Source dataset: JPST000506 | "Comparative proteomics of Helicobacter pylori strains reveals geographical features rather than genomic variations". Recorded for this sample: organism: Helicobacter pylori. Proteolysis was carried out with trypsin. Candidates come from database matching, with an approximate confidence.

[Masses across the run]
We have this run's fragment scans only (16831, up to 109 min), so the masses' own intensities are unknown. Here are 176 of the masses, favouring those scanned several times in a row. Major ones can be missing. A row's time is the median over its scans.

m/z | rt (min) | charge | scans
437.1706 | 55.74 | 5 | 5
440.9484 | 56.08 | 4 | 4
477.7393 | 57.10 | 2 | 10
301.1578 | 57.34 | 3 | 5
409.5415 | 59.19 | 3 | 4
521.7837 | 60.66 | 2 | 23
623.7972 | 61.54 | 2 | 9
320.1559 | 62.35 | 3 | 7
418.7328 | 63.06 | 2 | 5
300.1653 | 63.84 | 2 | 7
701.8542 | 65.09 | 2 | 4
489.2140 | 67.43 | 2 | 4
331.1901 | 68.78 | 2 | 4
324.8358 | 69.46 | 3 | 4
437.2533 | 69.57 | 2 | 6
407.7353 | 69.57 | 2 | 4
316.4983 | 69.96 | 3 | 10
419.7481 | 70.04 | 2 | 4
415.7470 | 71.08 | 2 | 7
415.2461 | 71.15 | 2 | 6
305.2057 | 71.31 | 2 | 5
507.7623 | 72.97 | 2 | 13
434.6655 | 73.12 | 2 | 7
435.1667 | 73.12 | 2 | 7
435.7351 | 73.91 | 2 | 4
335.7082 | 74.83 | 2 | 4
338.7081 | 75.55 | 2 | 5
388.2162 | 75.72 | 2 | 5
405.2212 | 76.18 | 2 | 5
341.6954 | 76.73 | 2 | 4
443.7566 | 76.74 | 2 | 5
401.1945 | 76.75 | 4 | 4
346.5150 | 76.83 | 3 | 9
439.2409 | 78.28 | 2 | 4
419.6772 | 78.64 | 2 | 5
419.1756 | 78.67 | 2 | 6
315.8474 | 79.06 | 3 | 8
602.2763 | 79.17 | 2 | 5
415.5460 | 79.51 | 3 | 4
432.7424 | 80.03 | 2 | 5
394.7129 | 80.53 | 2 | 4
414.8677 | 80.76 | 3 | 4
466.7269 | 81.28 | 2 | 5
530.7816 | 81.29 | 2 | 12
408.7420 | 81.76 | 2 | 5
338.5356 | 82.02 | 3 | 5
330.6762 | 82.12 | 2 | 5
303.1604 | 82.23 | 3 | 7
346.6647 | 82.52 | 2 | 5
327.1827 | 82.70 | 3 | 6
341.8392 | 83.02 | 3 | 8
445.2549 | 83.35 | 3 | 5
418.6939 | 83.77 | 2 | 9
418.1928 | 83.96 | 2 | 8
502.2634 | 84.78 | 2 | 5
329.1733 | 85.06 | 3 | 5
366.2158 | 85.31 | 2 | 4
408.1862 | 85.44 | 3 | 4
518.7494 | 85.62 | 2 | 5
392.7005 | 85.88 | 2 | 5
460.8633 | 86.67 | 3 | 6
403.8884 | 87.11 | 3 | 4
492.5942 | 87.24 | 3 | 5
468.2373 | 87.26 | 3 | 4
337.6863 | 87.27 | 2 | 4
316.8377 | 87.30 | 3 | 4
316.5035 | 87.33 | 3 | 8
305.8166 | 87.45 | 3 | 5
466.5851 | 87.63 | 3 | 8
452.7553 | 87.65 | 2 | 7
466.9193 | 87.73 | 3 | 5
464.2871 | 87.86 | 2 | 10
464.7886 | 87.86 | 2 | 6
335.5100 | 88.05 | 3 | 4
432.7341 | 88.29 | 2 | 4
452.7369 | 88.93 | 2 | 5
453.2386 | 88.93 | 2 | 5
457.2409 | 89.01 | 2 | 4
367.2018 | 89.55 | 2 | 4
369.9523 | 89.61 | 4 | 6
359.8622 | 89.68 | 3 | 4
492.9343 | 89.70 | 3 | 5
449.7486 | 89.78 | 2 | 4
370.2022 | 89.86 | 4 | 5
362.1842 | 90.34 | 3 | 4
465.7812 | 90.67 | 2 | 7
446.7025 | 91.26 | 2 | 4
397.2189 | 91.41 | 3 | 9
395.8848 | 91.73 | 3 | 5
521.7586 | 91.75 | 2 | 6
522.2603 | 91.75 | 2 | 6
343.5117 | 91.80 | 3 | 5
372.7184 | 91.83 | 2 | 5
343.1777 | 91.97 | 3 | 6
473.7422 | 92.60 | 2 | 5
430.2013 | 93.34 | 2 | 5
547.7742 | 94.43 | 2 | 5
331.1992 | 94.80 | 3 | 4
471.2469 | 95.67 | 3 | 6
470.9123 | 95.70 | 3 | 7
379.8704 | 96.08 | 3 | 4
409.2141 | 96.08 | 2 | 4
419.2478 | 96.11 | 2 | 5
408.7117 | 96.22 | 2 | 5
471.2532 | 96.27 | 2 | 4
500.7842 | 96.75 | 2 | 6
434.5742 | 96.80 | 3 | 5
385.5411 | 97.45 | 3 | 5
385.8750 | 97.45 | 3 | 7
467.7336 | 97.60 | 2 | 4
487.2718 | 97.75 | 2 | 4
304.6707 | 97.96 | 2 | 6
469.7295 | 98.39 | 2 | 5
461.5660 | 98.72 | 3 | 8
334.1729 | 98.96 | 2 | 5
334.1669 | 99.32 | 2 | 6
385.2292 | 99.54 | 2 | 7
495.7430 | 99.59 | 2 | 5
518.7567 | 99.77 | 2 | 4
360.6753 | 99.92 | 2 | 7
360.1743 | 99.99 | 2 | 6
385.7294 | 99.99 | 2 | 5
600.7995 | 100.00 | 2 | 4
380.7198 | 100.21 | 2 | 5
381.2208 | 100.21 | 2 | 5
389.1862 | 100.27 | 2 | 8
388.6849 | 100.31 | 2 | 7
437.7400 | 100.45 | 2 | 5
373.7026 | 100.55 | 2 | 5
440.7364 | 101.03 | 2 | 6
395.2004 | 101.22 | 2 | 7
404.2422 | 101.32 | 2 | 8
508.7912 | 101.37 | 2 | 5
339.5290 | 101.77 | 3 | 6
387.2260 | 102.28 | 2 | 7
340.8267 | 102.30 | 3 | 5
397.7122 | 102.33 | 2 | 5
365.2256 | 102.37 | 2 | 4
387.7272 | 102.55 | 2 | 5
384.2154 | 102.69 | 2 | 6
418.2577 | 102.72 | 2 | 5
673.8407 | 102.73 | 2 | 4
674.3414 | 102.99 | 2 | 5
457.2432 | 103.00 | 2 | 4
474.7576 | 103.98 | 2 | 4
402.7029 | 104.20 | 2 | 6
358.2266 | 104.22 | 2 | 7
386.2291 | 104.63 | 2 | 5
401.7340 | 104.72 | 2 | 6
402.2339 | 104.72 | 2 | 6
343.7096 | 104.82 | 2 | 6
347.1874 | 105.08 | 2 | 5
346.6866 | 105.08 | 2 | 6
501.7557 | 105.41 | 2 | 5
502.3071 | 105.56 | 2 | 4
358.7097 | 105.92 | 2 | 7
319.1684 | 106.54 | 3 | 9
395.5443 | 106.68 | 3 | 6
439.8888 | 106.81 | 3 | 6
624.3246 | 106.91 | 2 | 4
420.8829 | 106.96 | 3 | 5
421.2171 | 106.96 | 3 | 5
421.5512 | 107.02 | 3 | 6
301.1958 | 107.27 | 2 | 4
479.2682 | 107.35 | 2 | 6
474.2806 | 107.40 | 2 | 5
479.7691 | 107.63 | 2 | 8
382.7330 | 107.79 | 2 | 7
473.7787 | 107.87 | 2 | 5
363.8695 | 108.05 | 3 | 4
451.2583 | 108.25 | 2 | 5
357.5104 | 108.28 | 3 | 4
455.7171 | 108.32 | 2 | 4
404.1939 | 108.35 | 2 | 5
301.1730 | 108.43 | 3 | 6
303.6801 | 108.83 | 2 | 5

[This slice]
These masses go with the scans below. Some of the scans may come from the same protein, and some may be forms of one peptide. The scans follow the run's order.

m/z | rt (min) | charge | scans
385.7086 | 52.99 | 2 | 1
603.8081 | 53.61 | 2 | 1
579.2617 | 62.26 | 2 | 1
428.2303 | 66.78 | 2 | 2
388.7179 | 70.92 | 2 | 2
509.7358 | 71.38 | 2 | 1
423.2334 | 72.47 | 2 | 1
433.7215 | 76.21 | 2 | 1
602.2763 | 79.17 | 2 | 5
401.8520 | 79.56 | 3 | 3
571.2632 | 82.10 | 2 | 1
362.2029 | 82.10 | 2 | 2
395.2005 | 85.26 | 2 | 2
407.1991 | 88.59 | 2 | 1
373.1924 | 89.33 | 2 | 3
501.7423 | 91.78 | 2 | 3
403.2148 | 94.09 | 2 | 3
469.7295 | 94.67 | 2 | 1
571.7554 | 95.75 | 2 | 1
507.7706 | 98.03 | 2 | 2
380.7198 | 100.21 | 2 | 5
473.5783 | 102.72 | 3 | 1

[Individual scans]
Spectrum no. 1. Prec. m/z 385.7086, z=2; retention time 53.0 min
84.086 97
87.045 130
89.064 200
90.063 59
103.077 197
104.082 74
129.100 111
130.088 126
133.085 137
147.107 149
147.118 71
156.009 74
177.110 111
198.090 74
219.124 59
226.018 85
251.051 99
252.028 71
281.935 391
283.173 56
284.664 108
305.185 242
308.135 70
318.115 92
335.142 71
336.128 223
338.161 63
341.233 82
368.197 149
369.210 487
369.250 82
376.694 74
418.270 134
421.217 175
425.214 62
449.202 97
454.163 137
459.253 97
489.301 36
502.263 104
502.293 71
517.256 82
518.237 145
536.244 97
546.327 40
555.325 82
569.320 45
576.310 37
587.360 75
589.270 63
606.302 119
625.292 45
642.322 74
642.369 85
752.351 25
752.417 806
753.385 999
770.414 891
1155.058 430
Annotated peaks:
m/z 305.185: y3 +SAK
m/z 418.270: y4 +L
m/z 555.325: y5 +H
m/z 642.369: y6 +S
m/z 130.088: y1-NH3
m/z 198.090: b2-H2O
m/z 335.142: b3-H2O
m/z 336.128: b3-NH3
m/z 536.244: b5-NH3
m/z 606.302: b6-H2O
m/z 770.414: precursor
Sequence: QSHLSAK
Confidence: probable, 90%
Alternative assignments: none
Source protein: Beta sliding clamp (BB406_05220, A0AAE5NY72)

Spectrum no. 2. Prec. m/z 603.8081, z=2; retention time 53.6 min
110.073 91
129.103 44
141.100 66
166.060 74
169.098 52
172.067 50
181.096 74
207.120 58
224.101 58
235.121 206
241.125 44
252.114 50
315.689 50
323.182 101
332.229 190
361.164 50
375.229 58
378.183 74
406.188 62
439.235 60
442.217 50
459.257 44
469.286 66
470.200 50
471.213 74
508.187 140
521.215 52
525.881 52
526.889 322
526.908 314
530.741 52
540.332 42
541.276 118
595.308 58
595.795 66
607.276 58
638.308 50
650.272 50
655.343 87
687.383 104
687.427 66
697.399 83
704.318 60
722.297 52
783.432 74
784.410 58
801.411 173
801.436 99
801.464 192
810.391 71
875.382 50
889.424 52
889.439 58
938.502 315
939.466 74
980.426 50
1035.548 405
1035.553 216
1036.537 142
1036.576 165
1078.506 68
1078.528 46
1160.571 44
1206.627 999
Annotated peaks:
m/z 332.229: y2 +K[Carbamidomethyl]K
m/z 469.286: y3 +H
m/z 540.332: y4 +A
m/z 687.383: y5 +F
m/z 801.436: y6 +N
m/z 938.502: y7 +H
m/z 1035.548: y8 +P
m/z 406.188: b4
m/z 875.382: b8
m/z 129.103: y1-H2O
m/z 784.410: y6-NH3
m/z 650.272: b6-NH3
m/z 241.125: a3
m/z 595.308: precursor-NH3 2+
m/z 110.073: immonium H
Sequence: GNPHNFAHK[Carbamidomethyl]K
Confidence: favoured, 75%
Alternative assignments: none
Source protein: Heme oxygenase HugZ (hugZ, O25087), if the peptide is right

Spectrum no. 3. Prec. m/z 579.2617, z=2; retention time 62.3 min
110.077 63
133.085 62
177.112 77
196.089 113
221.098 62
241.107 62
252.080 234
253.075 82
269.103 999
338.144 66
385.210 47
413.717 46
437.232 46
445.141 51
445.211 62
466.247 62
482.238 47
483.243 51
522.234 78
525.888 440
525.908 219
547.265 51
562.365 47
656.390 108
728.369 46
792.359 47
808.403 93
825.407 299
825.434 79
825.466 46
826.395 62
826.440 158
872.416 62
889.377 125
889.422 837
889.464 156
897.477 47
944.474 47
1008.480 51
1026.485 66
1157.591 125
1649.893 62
Annotated peaks:
m/z 792.359: y8
m/z 889.422: y9 +P
m/z 445.211: y9 2+
m/z 1026.485: y10 +H
m/z 269.103: b2 +MH
m/z 728.369: y8-CH4SO
m/z 241.107: a2
m/z 547.265: precursor-CH4SO 2+
Sequence: MHPGNNVGM[Oxidation]GK
Confidence: probable, 90%
Alternative assignments: none
Source protein: Large ribosomal subunit protein bL27 (rpmA, P56050)

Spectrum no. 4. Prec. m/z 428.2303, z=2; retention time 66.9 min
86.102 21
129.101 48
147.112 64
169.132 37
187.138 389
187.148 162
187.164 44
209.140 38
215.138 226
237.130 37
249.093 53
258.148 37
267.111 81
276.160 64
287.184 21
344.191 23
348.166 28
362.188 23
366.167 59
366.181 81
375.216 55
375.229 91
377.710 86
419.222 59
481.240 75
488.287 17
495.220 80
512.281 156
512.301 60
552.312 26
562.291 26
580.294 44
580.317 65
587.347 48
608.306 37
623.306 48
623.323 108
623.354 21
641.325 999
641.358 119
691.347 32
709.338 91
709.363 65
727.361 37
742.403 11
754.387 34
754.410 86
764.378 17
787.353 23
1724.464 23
Annotated peaks:
m/z 147.112: y1 +K
m/z 276.160: y2 +E
m/z 375.229: y3 +V
m/z 512.281: y4 +H
m/z 641.325: y5 +E
m/z 754.410: y6 +L
m/z 377.710: y6 2+
m/z 215.138: b2 +TL
m/z 481.240: b4 +EH
m/z 580.317: b5 +V
m/z 709.363: b6 +E
m/z 129.101: y1-H2O
m/z 258.148: y2-H2O
m/z 623.306: y5-H2O
m/z 562.291: b5-H2O
m/z 691.347: b6-H2O
m/z 552.312: a5
m/z 419.222: precursor-H2O 2+
m/z 267.111: internal-EH
m/z 495.220: internal-EHVE
Sequence: TLEHVEK
Confidence: secure, 99%
Alternative assignments: none
Source protein: Carboxynorspermidine/carboxyspermidine decarboxylase (BIZ48_02560, A0A1Q9JAM9)

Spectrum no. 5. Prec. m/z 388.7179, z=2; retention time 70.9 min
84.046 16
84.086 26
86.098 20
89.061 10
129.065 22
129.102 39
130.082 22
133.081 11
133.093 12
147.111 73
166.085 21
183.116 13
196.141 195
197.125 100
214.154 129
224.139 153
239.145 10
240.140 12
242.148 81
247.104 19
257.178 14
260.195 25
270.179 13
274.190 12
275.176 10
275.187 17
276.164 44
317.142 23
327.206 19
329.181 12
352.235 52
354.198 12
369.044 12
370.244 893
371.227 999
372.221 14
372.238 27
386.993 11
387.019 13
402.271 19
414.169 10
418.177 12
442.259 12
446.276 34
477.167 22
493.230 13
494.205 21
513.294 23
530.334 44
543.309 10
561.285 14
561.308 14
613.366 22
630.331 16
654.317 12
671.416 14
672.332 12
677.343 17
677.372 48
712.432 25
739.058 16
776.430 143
Annotated peaks:
m/z 147.111: y1 +K
m/z 260.195: y2 +L
m/z 402.271: y4 +AA
m/z 530.334: y5 +Q
m/z 677.372: y6 +M[Oxidation]
m/z 630.331: b6
m/z 129.102: y1-H2O
m/z 513.294: y5-NH3
m/z 613.366: y6-CH4SO
m/z 776.430: precursor
m/z 84.046: immonium Q-NH3
m/z 86.098: immonium L/I
Sequence: VM[Oxidation]QAALK
Confidence: probable, 90%
Alternative assignments: none
Source protein: Small ribosomal subunit protein uS3 (rpsC, P56010)

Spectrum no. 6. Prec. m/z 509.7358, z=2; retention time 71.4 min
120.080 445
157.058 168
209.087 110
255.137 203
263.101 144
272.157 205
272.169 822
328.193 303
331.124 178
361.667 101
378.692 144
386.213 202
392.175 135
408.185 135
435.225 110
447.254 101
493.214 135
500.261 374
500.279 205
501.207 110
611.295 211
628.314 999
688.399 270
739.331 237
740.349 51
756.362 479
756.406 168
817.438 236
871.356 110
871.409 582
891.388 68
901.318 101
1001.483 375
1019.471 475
Annotated peaks:
m/z 272.169: y2 +PR
m/z 386.213: y3 +N
m/z 500.261: y4 +N
m/z 628.314: y5 +Q
m/z 756.362: y6 +Q
m/z 378.692: y6 2+
m/z 871.409: y7 +D
m/z 263.101: b2 +FD
m/z 611.295: y5-NH3
m/z 501.207: b4-H2O
m/z 120.080: immonium F
Sequence: FDQQNNPR
Confidence: secure, 99%
Alternative assignments: none
Source protein: Sialidase domain-containing protein (EGM89_00570, A0AB74KNM2)

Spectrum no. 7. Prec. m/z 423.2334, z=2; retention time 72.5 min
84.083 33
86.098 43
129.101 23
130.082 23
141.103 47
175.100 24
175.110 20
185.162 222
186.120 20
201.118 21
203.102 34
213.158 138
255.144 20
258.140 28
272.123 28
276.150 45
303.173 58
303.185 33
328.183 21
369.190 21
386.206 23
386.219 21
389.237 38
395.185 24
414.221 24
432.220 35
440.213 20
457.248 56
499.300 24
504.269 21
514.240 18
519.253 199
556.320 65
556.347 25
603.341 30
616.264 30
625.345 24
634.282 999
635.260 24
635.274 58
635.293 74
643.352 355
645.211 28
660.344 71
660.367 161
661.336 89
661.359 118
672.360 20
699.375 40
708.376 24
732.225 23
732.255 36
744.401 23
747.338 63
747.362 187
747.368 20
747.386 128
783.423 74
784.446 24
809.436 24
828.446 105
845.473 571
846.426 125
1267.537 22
Annotated peaks:
m/z 276.150: y2 +EK
m/z 389.237: y3 +I
m/z 504.269: y4 +D
m/z 603.341: y5 +V
m/z 660.367: y6 +G
m/z 186.120: b1 +[Carbamidomethyl]-K
m/z 457.248: b4 +GVD
m/z 699.375: b6 +IE
m/z 258.140: y2-H2O
m/z 440.213: b4-NH3
m/z 845.473: precursor
m/z 86.098: immonium L/I
Sequence: [Carbamidomethyl]-KGVDIEK
Confidence: outside chance, 30%
Alternative assignments: K[Carbamidomethyl]GVDIEK [outside chance, 5%]
These differ only in where the modification sits.
Source protein: Small ribosomal subunit protein uS3 (rpsC, P56010), if the peptide is right

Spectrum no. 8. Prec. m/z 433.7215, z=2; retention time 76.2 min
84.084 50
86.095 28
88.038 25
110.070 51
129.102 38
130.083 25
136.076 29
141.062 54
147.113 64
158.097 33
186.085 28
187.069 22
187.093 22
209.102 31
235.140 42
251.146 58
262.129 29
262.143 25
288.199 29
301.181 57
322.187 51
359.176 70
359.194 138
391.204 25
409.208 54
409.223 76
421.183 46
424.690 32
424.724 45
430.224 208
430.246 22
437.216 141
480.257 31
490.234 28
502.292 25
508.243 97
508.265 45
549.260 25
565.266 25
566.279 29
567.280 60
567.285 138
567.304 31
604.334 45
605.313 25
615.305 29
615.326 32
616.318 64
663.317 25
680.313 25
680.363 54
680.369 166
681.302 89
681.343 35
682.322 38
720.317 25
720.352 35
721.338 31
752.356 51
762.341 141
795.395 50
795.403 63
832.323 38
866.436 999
Annotated peaks:
m/z 147.113: y1 +K
m/z 262.143: y2 +D
m/z 359.194: y3 +P
m/z 430.224: y4 +A
m/z 567.285: y5 +H
m/z 680.369: y6 +L
m/z 795.403: y7 +D
m/z 187.069: b2 +AD
m/z 437.216: b4 +LH
m/z 508.243: b5 +A
m/z 605.313: b6 +P
m/z 720.317: b7 +D
m/z 129.102: y1-H2O
m/z 490.234: b5-H2O
m/z 480.257: a5
m/z 424.724: precursor-H2O 2+
m/z 866.436: precursor
m/z 322.187: internal-LHA
m/z 421.183: internal-HAPD
m/z 86.095: immonium L/I
m/z 88.038: immonium D
m/z 110.070: immonium H
Sequence: ADLHAPDK
Confidence: secure, 99%
Alternative assignments: none
Source protein: NADH-quinone oxidoreductase subunit G (F7209_05235, A0ABD6HSG3)

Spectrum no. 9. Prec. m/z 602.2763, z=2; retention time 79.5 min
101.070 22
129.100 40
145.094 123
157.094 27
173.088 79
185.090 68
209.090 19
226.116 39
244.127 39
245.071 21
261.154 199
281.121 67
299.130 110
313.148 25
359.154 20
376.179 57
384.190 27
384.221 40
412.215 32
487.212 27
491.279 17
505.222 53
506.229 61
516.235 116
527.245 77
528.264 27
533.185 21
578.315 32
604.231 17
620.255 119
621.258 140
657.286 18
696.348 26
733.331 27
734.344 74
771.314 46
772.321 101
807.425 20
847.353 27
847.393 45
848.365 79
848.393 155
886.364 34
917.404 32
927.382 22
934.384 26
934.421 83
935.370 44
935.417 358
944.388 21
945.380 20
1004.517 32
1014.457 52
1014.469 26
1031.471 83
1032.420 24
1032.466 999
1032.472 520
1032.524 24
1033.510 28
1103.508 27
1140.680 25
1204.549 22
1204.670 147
Annotated peaks:
m/z 261.154: y2 +NK
m/z 376.179: y3 +D
m/z 505.222: y4 +E
m/z 620.255: y5 +D
m/z 733.331: y6 +I
m/z 847.393: y7 +N
m/z 934.421: y8 +S
m/z 1031.471: y9 +P
m/z 516.235: y9 2+
m/z 244.127: y2-NH3
m/z 359.154: y3-NH3
m/z 487.212: y4-H2O
m/z 1014.457: y9-NH3
m/z 145.094: a2
m/z 527.245: internal-PSNID
Sequence: TAPSNIDEDNK
Confidence: secure, 99%
Alternative assignments: none
Source protein: Small ribosomal subunit protein uS3 (rpsC, P56010)

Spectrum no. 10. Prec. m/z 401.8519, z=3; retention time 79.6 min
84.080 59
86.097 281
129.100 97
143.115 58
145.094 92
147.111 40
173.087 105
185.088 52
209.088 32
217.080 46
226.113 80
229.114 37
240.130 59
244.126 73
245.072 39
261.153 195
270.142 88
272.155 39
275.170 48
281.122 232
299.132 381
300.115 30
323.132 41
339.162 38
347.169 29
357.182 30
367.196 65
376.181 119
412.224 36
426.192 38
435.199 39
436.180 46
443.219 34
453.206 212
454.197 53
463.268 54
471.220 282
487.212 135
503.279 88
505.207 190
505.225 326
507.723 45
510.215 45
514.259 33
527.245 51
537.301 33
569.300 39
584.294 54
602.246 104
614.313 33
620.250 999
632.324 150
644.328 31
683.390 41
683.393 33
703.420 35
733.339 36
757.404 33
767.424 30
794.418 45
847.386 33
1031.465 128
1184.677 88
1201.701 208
The same neutral mass as scan 9, in a different charge state and at about the same time. Recurring here: scan 9's y2, y3, y4, y5, y6, y7 and y9.
Annotated peaks:
m/z 147.111: y1 +K
m/z 261.153: y2 +N
m/z 376.181: y3 +D
m/z 505.225: y4 +E
m/z 620.250: y5 +D
m/z 733.339: y6 +I
m/z 847.386: y7 +N
m/z 1031.465: y9 +PS
m/z 270.142: b3 +TAP
m/z 357.182: b4 +S
m/z 471.220: b5 +N
m/z 584.294: b6 +I
m/z 244.126: y2-NH3
m/z 487.212: y4-H2O
m/z 602.246: y5-H2O
m/z 507.723: y9-NH3 2+
m/z 339.162: b4-H2O
m/z 453.206: b5-H2O
m/z 454.197: b5-NH3
m/z 145.094: a2
m/z 281.122: internal-PSN-H2O
m/z 299.132: internal-PSN
m/z 527.245: internal-PSNID
m/z 84.080: immonium K-NH3
m/z 86.097: immonium L/I
Sequence: TAPSNIDEDNK
Confidence: secure, 99%
Alternative assignments: none
Source protein: Small ribosomal subunit protein uS3 (rpsC, P56010)

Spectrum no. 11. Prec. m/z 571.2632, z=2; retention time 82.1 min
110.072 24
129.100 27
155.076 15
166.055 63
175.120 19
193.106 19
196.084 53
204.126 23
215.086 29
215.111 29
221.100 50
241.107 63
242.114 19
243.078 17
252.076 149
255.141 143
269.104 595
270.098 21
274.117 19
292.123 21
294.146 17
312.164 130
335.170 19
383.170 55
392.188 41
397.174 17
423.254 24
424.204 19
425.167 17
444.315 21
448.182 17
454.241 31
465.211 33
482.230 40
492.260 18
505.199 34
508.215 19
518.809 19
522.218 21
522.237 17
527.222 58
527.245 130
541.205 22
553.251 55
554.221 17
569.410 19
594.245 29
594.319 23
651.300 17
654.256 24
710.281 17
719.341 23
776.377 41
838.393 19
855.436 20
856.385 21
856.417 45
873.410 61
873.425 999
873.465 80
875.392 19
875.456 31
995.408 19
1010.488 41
Relative to scan 3, this peptide measures about 16.00 Da lighter. Shared peaks include scan 3's b2. Moved by the same mass: scan 3's y8 to 776.377, y9 to 873.425, y10 to 1010.488.
Annotated peaks:
m/z 335.170: y3 +MGK
m/z 392.188: y4 +G
m/z 719.341: y7 +NNV
m/z 776.377: y8 +G
m/z 873.425: y9 +P
m/z 1010.488: y10 +H
m/z 269.104: b2 +MH
m/z 995.408: b10
m/z 129.100: y1-H2O
m/z 856.385: y9-NH3
m/z 241.107: a2
m/z 482.230: internal-PGNNV
m/z 110.072: immonium H
Sequence: MHPGNNVGMGK
Confidence: secure, 99%
Alternative assignments: none
Source protein: Large ribosomal subunit protein bL27 (rpmA, P56050)

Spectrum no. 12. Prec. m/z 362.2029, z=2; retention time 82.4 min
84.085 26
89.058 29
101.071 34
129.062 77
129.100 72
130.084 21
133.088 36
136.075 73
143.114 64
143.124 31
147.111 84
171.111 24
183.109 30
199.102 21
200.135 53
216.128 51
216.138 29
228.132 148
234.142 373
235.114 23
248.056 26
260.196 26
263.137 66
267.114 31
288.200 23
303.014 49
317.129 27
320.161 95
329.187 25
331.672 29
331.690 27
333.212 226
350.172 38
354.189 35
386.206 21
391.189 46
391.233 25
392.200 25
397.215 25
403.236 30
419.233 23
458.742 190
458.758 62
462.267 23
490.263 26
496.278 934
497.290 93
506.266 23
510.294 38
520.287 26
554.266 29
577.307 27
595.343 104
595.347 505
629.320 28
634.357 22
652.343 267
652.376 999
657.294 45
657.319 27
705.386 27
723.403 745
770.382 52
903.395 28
Annotated peaks:
m/z 147.111: y1 +K
m/z 234.142: y2 +S
m/z 333.212: y3 +V
m/z 496.278: y4 +Y
m/z 595.343: y5 +V
m/z 652.376: y6 +G
m/z 228.132: b3 +AGV
m/z 490.263: b5 +YV
m/z 577.307: b6 +S
m/z 130.084: y1-NH3
m/z 216.138: y2-H2O
m/z 634.357: y6-H2O
m/z 101.071: a2
m/z 462.267: a5
m/z 723.403: precursor
m/z 263.137: internal-VY
m/z 320.161: internal-GVY
m/z 350.172: internal-YVS
m/z 136.075: immonium Y
Sequence: AGVYVSK
Confidence: secure, 99%
Alternative assignments: none
Source protein: NADH-quinone oxidoreductase subunit G (F7209_05235, A0ABD6HSG3)

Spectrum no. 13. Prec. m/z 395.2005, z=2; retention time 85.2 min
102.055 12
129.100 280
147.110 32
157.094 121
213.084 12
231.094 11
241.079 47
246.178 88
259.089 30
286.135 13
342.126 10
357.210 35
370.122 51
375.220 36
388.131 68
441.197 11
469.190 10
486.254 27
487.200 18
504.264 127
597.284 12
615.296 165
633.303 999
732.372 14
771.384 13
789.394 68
Annotated peaks:
m/z 147.110: y1 +K
m/z 246.178: y2 +V
m/z 375.220: y3 +E
m/z 504.264: y4 +E
m/z 633.303: y5 +E
m/z 732.372: y6 +V
m/z 157.094: b2 +GV
m/z 286.135: b3 +E
m/z 357.210: y3-H2O
m/z 486.254: y4-H2O
m/z 615.296: y5-H2O
m/z 129.100: a2
m/z 789.394: precursor
m/z 231.094: internal-EE-CO
m/z 241.079: internal-EE-H2O
m/z 259.089: internal-EE
m/z 370.122: internal-EEE-H2O
m/z 388.131: internal-EEE
m/z 487.200: internal-VEEE
m/z 102.055: immonium E
Sequence: GVEEEVK
Confidence: secure, 99%
Alternative assignments: none
Source protein: Heme oxygenase HugZ (hugZ, O25087)

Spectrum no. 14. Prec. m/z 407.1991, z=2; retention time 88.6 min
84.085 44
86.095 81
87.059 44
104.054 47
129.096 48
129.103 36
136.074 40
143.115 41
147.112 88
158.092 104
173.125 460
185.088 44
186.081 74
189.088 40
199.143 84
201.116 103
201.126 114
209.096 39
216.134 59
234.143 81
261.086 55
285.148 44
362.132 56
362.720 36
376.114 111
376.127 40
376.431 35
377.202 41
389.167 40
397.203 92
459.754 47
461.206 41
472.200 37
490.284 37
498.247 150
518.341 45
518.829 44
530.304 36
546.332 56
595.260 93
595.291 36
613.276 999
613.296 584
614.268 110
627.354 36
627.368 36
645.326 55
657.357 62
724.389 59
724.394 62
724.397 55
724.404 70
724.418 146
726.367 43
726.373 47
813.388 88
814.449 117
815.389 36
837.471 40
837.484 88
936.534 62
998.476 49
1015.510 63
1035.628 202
Annotated peaks:
m/z 147.112: y1 +K
m/z 234.143: y2 +S
m/z 397.203: y3 +Y
m/z 498.247: y4 +T
m/z 613.276: y5 +D
m/z 726.367: y6 +I
m/z 201.126: b2 +SI
m/z 216.134: y2-H2O
m/z 595.260: y5-H2O
m/z 173.125: a2
m/z 813.388: precursor
m/z 86.095: immonium L/I
m/z 136.074: immonium Y
Sequence: SIDTYSK
Confidence: secure, 99%
Alternative assignments: none
Source protein: Competence protein (AA973_05590, A0A024C9F8)

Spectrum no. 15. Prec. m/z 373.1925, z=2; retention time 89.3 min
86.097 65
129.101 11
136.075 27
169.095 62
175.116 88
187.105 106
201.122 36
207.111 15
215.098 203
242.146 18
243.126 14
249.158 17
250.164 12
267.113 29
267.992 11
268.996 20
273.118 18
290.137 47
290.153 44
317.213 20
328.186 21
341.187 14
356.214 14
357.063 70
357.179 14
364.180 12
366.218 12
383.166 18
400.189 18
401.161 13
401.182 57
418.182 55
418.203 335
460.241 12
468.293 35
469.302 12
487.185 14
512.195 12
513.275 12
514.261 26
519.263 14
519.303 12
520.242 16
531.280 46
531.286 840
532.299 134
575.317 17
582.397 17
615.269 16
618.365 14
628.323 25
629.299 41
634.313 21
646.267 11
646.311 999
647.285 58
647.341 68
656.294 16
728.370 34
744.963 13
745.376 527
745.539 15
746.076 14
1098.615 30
Annotated peaks:
m/z 175.116: y1 +R
m/z 418.203: y4 +GEG
m/z 531.286: y5 +L
m/z 646.311: y6 +D
m/z 328.186: b3 +VDL
m/z 400.189: y4-H2O
m/z 401.182: y4-NH3
m/z 513.275: y5-H2O
m/z 187.105: a2
m/z 745.376: precursor
m/z 86.097: immonium L/I
Sequence: VDLGEGR
Confidence: secure, 99%
Alternative assignments: none
Source protein: Methionine--tRNA ligase (metG, P56127)

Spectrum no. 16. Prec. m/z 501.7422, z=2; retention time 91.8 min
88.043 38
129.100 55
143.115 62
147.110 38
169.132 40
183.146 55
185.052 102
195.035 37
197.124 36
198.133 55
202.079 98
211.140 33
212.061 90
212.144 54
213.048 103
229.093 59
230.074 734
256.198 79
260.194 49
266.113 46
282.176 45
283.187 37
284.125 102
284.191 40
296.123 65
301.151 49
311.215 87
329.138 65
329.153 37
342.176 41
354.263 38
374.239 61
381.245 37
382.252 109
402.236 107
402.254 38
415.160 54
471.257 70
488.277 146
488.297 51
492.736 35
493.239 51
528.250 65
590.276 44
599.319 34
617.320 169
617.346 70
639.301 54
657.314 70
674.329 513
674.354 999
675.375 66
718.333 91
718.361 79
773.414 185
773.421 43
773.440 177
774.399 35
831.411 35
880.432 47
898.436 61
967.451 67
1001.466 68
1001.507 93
Annotated peaks:
m/z 147.110: y1 +K
m/z 260.194: y2 +L
m/z 374.239: y3 +N
m/z 488.277: y4 +N
m/z 617.320: y5 +E
m/z 674.354: y6 +G
m/z 773.414: y7 +V
m/z 230.074: b2 +DN
m/z 329.138: b3 +V
m/z 129.100: y1-H2O
m/z 471.257: y4-NH3
m/z 599.319: y5-H2O
m/z 657.314: y6-NH3
m/z 212.061: b2-H2O
m/z 213.048: b2-NH3
m/z 202.079: a2
m/z 301.151: a3
m/z 492.736: precursor-H2O 2+
m/z 493.239: precursor-NH3 2+
m/z 229.093: internal-NN
m/z 342.176: internal-NNL
Sequence: DNVGENNLK
Confidence: secure, 99%
Alternative assignments: none
Source protein: NADH-quinone oxidoreductase subunit G (F7209_05235, A0ABD6HSG3)

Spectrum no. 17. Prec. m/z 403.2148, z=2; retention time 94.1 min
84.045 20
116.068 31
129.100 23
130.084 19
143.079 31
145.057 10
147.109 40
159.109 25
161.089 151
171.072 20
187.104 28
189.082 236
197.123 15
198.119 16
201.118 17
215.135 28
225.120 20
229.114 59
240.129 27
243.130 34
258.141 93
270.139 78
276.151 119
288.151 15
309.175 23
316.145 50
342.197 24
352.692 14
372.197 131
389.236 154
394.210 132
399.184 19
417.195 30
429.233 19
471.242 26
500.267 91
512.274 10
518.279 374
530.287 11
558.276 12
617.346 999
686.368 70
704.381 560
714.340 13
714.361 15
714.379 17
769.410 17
Annotated peaks:
m/z 147.109: y1 +K
m/z 276.151: y2 +E
m/z 389.236: y3 +I
m/z 518.279: y4 +E
m/z 617.346: y5 +V
m/z 309.175: y5 2+
m/z 704.381: y6 +S
m/z 352.692: y6 2+
m/z 189.082: b2 +TS
m/z 288.151: b3 +V
m/z 417.195: b4 +E
m/z 530.287: b5 +I
m/z 129.100: y1-H2O
m/z 130.084: y1-NH3
m/z 258.141: y2-H2O
m/z 500.267: y4-H2O
m/z 686.368: y6-H2O
m/z 171.072: b2-H2O
m/z 270.139: b3-H2O
m/z 399.184: b4-H2O
m/z 512.274: b5-H2O
m/z 161.089: a2
m/z 394.210: precursor-H2O 2+
m/z 187.104: internal-SV
m/z 215.135: internal-EI-CO
m/z 225.120: internal-EI-H2O
m/z 243.130: internal-EI
m/z 342.197: internal-VEI
m/z 429.233: internal-SVEI
m/z 471.242: internal-VEIE
m/z 84.045: immonium E-H2O
Sequence: TSVEIEK
Confidence: secure, 99%
Alternative assignments: none
Source protein: Beta sliding clamp (BB406_05220, A0AAE5NY72)

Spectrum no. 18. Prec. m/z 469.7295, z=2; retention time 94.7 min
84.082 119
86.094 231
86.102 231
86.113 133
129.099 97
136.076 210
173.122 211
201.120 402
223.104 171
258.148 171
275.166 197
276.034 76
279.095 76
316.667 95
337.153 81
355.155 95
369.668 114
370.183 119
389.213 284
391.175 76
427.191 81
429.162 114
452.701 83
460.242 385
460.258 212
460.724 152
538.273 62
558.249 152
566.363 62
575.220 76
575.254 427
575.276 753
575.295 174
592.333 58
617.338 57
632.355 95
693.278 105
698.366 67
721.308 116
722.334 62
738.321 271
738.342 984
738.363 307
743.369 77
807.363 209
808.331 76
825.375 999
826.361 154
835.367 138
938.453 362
Annotated peaks:
m/z 275.166: y2 +QK
m/z 389.213: y3 +N
m/z 460.258: y4 +A
m/z 575.276: y5 +N[Deamidated]
m/z 738.342: y6 +Y
m/z 369.668: y6 2+
m/z 825.375: y7 +S
m/z 201.120: b2 +LS
m/z 258.148: y2-NH3
m/z 558.249: y5-NH3
m/z 721.308: y6-NH3
m/z 807.363: y7-H2O
m/z 808.331: y7-NH3
m/z 460.724: precursor-H2O 2+
m/z 938.453: precursor
m/z 279.095: internal-YN[Deamidated]
m/z 84.082: immonium K-NH3
m/z 86.094: immonium L/I
m/z 136.076: immonium Y
Sequence: LSYN[Deamidated]ANQK
Confidence: probable, 90%
Alternative assignments: LSYNAN[Deamidated]QK [outside chance, 5%]
These differ only in where the modification sits.
Source protein: ATP-dependent protease ATPase subunit HslU (hslU, O25254)

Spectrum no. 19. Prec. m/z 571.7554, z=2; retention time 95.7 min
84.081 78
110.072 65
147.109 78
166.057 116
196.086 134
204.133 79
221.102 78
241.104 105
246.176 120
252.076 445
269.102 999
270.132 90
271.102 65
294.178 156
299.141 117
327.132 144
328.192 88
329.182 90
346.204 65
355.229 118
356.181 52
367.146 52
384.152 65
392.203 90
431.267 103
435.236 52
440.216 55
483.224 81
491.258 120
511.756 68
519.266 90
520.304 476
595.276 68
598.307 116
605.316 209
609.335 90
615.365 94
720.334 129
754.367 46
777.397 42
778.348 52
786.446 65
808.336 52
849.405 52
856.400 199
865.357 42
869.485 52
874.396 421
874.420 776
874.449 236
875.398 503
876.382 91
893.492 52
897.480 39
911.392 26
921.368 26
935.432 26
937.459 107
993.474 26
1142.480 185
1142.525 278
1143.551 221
Compared with scan 11, this peptide measures about 0.98 Da heavier. Shared peaks include scan 11's b2. Moved by the same mass: scan 11's y7 to 720.334, y9 to 874.420.
Annotated peaks:
m/z 204.133: y2 +GK
m/z 392.203: y4 +GM
m/z 491.258: y5 +V
m/z 605.316: y6 +N
m/z 720.334: y7 +N[Deamidated]
m/z 874.420: y9 +PG
m/z 269.102: b2 +MH
m/z 808.336: b8
m/z 921.368: b9-H2O
m/z 384.152: internal-PGN[Deamidated]N
m/z 84.081: immonium K-NH3
m/z 110.072: immonium H
Sequence: MHPGN[Deamidated]NVGMGK
Confidence: favoured, 70%
Alternative assignments: MHPGNN[Deamidated]VGMGK [outside chance, 25%]
These differ only in where the modification sits.
Source protein: Large ribosomal subunit protein bL27 (rpmA, P56050)

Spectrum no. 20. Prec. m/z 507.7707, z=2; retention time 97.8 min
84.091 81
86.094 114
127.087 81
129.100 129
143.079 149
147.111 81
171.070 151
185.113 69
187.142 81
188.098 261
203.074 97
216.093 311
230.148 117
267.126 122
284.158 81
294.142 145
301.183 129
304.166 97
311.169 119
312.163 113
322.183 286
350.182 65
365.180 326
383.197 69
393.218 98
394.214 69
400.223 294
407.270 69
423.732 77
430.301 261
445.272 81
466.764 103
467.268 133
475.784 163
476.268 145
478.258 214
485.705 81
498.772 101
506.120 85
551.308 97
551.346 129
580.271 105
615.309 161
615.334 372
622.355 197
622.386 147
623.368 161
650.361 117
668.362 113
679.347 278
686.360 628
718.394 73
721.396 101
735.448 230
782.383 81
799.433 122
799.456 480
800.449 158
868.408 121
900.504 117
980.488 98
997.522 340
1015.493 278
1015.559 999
Annotated peaks:
m/z 147.111: y1 +K
m/z 365.180: y3 +AM[Oxidation]
m/z 615.334: y5 +HI
m/z 686.360: y6 +A
m/z 799.456: y7 +L
m/z 900.504: y8 +T
m/z 400.223: b4
m/z 650.361: b6 +HI
m/z 721.396: b7 +A
m/z 230.148: y2-CH4SO
m/z 735.448: y7-CH4SO
m/z 311.169: b3-H2O
m/z 383.197: b4-NH3
m/z 301.183: a3
m/z 498.772: precursor-H2O 2+
m/z 86.094: immonium L/I
Sequence: NTLAHIAM[Oxidation]K
Confidence: secure, 99%
Alternative assignments: none
Source protein: Large ribosomal subunit protein uL10 (rplJ, P56036)

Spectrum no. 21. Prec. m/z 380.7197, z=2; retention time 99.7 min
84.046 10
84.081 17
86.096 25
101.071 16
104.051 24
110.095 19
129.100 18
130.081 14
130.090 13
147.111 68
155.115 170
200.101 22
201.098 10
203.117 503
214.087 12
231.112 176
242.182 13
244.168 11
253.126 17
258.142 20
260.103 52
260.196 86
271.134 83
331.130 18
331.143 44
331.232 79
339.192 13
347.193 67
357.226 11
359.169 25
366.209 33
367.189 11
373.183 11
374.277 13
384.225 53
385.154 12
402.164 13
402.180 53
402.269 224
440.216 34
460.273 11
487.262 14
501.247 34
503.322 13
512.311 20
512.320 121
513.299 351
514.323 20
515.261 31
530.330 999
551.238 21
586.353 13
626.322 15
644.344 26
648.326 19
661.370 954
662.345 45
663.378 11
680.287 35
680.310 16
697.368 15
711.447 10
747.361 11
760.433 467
Relative to scan 5, the neutral mass is about 16.00 Da lighter. Recurring here: that scan's y1, y2, y4 and y5. Shifted by that mass: that scan's y6 to 661.370.
Annotated peaks:
m/z 147.111: y1 +K
m/z 260.196: y2 +L
m/z 331.232: y3 +A
m/z 402.269: y4 +A
m/z 530.330: y5 +Q
m/z 661.370: y6 +M
m/z 231.112: b2 +VM
m/z 359.169: b3 +Q
m/z 501.247: b5 +AA
m/z 129.100: y1-H2O
m/z 513.299: y5-NH3
m/z 644.344: y6-NH3
m/z 760.433: precursor
m/z 200.101: internal-QA
m/z 260.103: internal-MQ
m/z 331.143: internal-MQA
m/z 384.225: internal-QAAL
m/z 402.180: internal-MQAA
m/z 84.081: immonium K-NH3
m/z 86.096: immonium L/I
m/z 101.071: immonium Q
m/z 104.051: immonium M
Sequence: VMQAALK
Confidence: secure, 99%
Alternative assignments: none
Source protein: Small ribosomal subunit protein uS3 (rpsC, P56010)

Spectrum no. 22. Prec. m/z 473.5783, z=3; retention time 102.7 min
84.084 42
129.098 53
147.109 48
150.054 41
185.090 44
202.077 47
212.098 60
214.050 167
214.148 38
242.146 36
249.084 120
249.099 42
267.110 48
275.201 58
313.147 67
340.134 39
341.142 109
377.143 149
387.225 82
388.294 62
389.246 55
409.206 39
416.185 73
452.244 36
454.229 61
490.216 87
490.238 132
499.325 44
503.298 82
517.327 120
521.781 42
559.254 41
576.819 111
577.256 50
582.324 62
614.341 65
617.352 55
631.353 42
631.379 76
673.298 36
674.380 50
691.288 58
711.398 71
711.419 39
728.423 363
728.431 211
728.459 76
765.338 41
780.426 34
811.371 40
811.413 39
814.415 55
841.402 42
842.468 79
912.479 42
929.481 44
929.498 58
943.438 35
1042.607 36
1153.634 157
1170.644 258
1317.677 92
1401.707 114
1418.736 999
Annotated peaks:
m/z 388.294: y3 +IKK
m/z 517.327: y4 +E
m/z 631.379: y5 +N
m/z 728.431: y6 +P
m/z 842.468: y7 +N
m/z 929.498: y8 +S
m/z 1042.607: y9 +L
m/z 1170.644: y10 +Q
m/z 1317.677: y11 +M[Oxidation]
m/z 377.143: b3 +TM[Oxidation]Q
m/z 490.238: b4 +L
m/z 577.256: b5 +S
m/z 499.325: y4-H2O
m/z 614.341: y5-NH3
m/z 711.398: y6-NH3
m/z 912.479: y8-NH3
m/z 1153.634: y10-NH3
m/z 576.819: y10-H2O 2+
m/z 185.090: b2-CH4SO
m/z 313.147: b3-CH4SO
m/z 559.254: b5-H2O
m/z 673.298: b6-H2O
m/z 452.244: precursor-CH4SO 3+
m/z 341.142: internal-PNE
m/z 454.229: internal-PNEI
m/z 582.324: internal-PNEIK
Sequence: TM[Oxidation]QLSNPNEIKK
Confidence: secure, 99%
Alternative assignments: none
Source protein: Large ribosomal subunit protein uL29 (rpmC, A0A0B2ES87)

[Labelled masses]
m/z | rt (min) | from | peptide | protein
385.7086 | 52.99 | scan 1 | QSHLSAK | Beta sliding clamp (A0AAE5NY72)
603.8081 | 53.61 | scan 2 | GNPHNFAHK[Carbamidomethyl]K (uncertain) | hugZ, if the peptide is right
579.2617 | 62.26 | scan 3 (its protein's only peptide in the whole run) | MHPGNNVGM[Oxidation]GK | rpmA (rests on one peptide)
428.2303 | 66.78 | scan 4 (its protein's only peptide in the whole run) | TLEHVEK | Carboxynorspermidine/carboxyspermidine decarboxylase (A0A1Q9JAM9) (rests on one peptide)
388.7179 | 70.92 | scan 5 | VM[Oxidation]QAALK | rpsC
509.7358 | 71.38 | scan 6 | FDQQNNPR | Sialidase domain-containing protein (A0AB74KNM2)
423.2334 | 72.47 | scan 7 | [Carbamidomethyl]-KGVDIEK (only a guess) | rpsC, if the peptide is right
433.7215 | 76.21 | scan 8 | ADLHAPDK | NADH-quinone oxidoreductase subunit G (A0ABD6HSG3)
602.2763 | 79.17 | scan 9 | TAPSNIDEDNK | rpsC
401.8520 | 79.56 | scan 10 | TAPSNIDEDNK | rpsC
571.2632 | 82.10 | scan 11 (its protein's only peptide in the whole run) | MHPGNNVGMGK | rpmA (rests on one peptide)
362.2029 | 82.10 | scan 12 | AGVYVSK | NADH-quinone oxidoreductase subunit G (A0ABD6HSG3)
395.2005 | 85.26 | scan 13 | GVEEEVK | hugZ
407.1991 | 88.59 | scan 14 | SIDTYSK | Competence protein (A0A024C9F8)
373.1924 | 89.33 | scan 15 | VDLGEGR | metG
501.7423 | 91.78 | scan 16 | DNVGENNLK | NADH-quinone oxidoreductase subunit G (A0ABD6HSG3)
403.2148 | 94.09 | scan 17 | TSVEIEK | Beta sliding clamp (A0AAE5NY72)
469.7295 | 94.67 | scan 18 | LSYN[Deamidated]ANQK (site uncertain) | hslU
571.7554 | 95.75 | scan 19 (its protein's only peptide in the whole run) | MHPGN[Deamidated]NVGMGK (site uncertain) | rpmA (rests on one peptide)
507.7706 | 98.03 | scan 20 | NTLAHIAM[Oxidation]K | rplJ
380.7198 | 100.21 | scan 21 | VMQAALK | rpsC
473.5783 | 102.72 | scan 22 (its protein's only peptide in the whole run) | TM[Oxidation]QLSNPNEIKK | rpmC (rests on one peptide)

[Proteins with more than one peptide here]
- Scans 1 and 17: 2 peptides of Beta sliding clamp (BB406_05220, A0AAE5NY72). These scans cover residues 302-308 and 358-364 of its 374 residues.
- Scans 5, 9, 10 and 21: 2 peptides of Small ribosomal subunit protein uS3 (rpsC, P56010). These scans cover residues 28-38 and 137-143 of its 234 residues. Scan 7 may belong here too.
- Scans 8, 12 and 16: 3 peptides of NADH-quinone oxidoreductase subunit G (F7209_05235, A0ABD6HSG3). These scans cover residues 155-163, 167-174 and 782-788 of its 854 residues.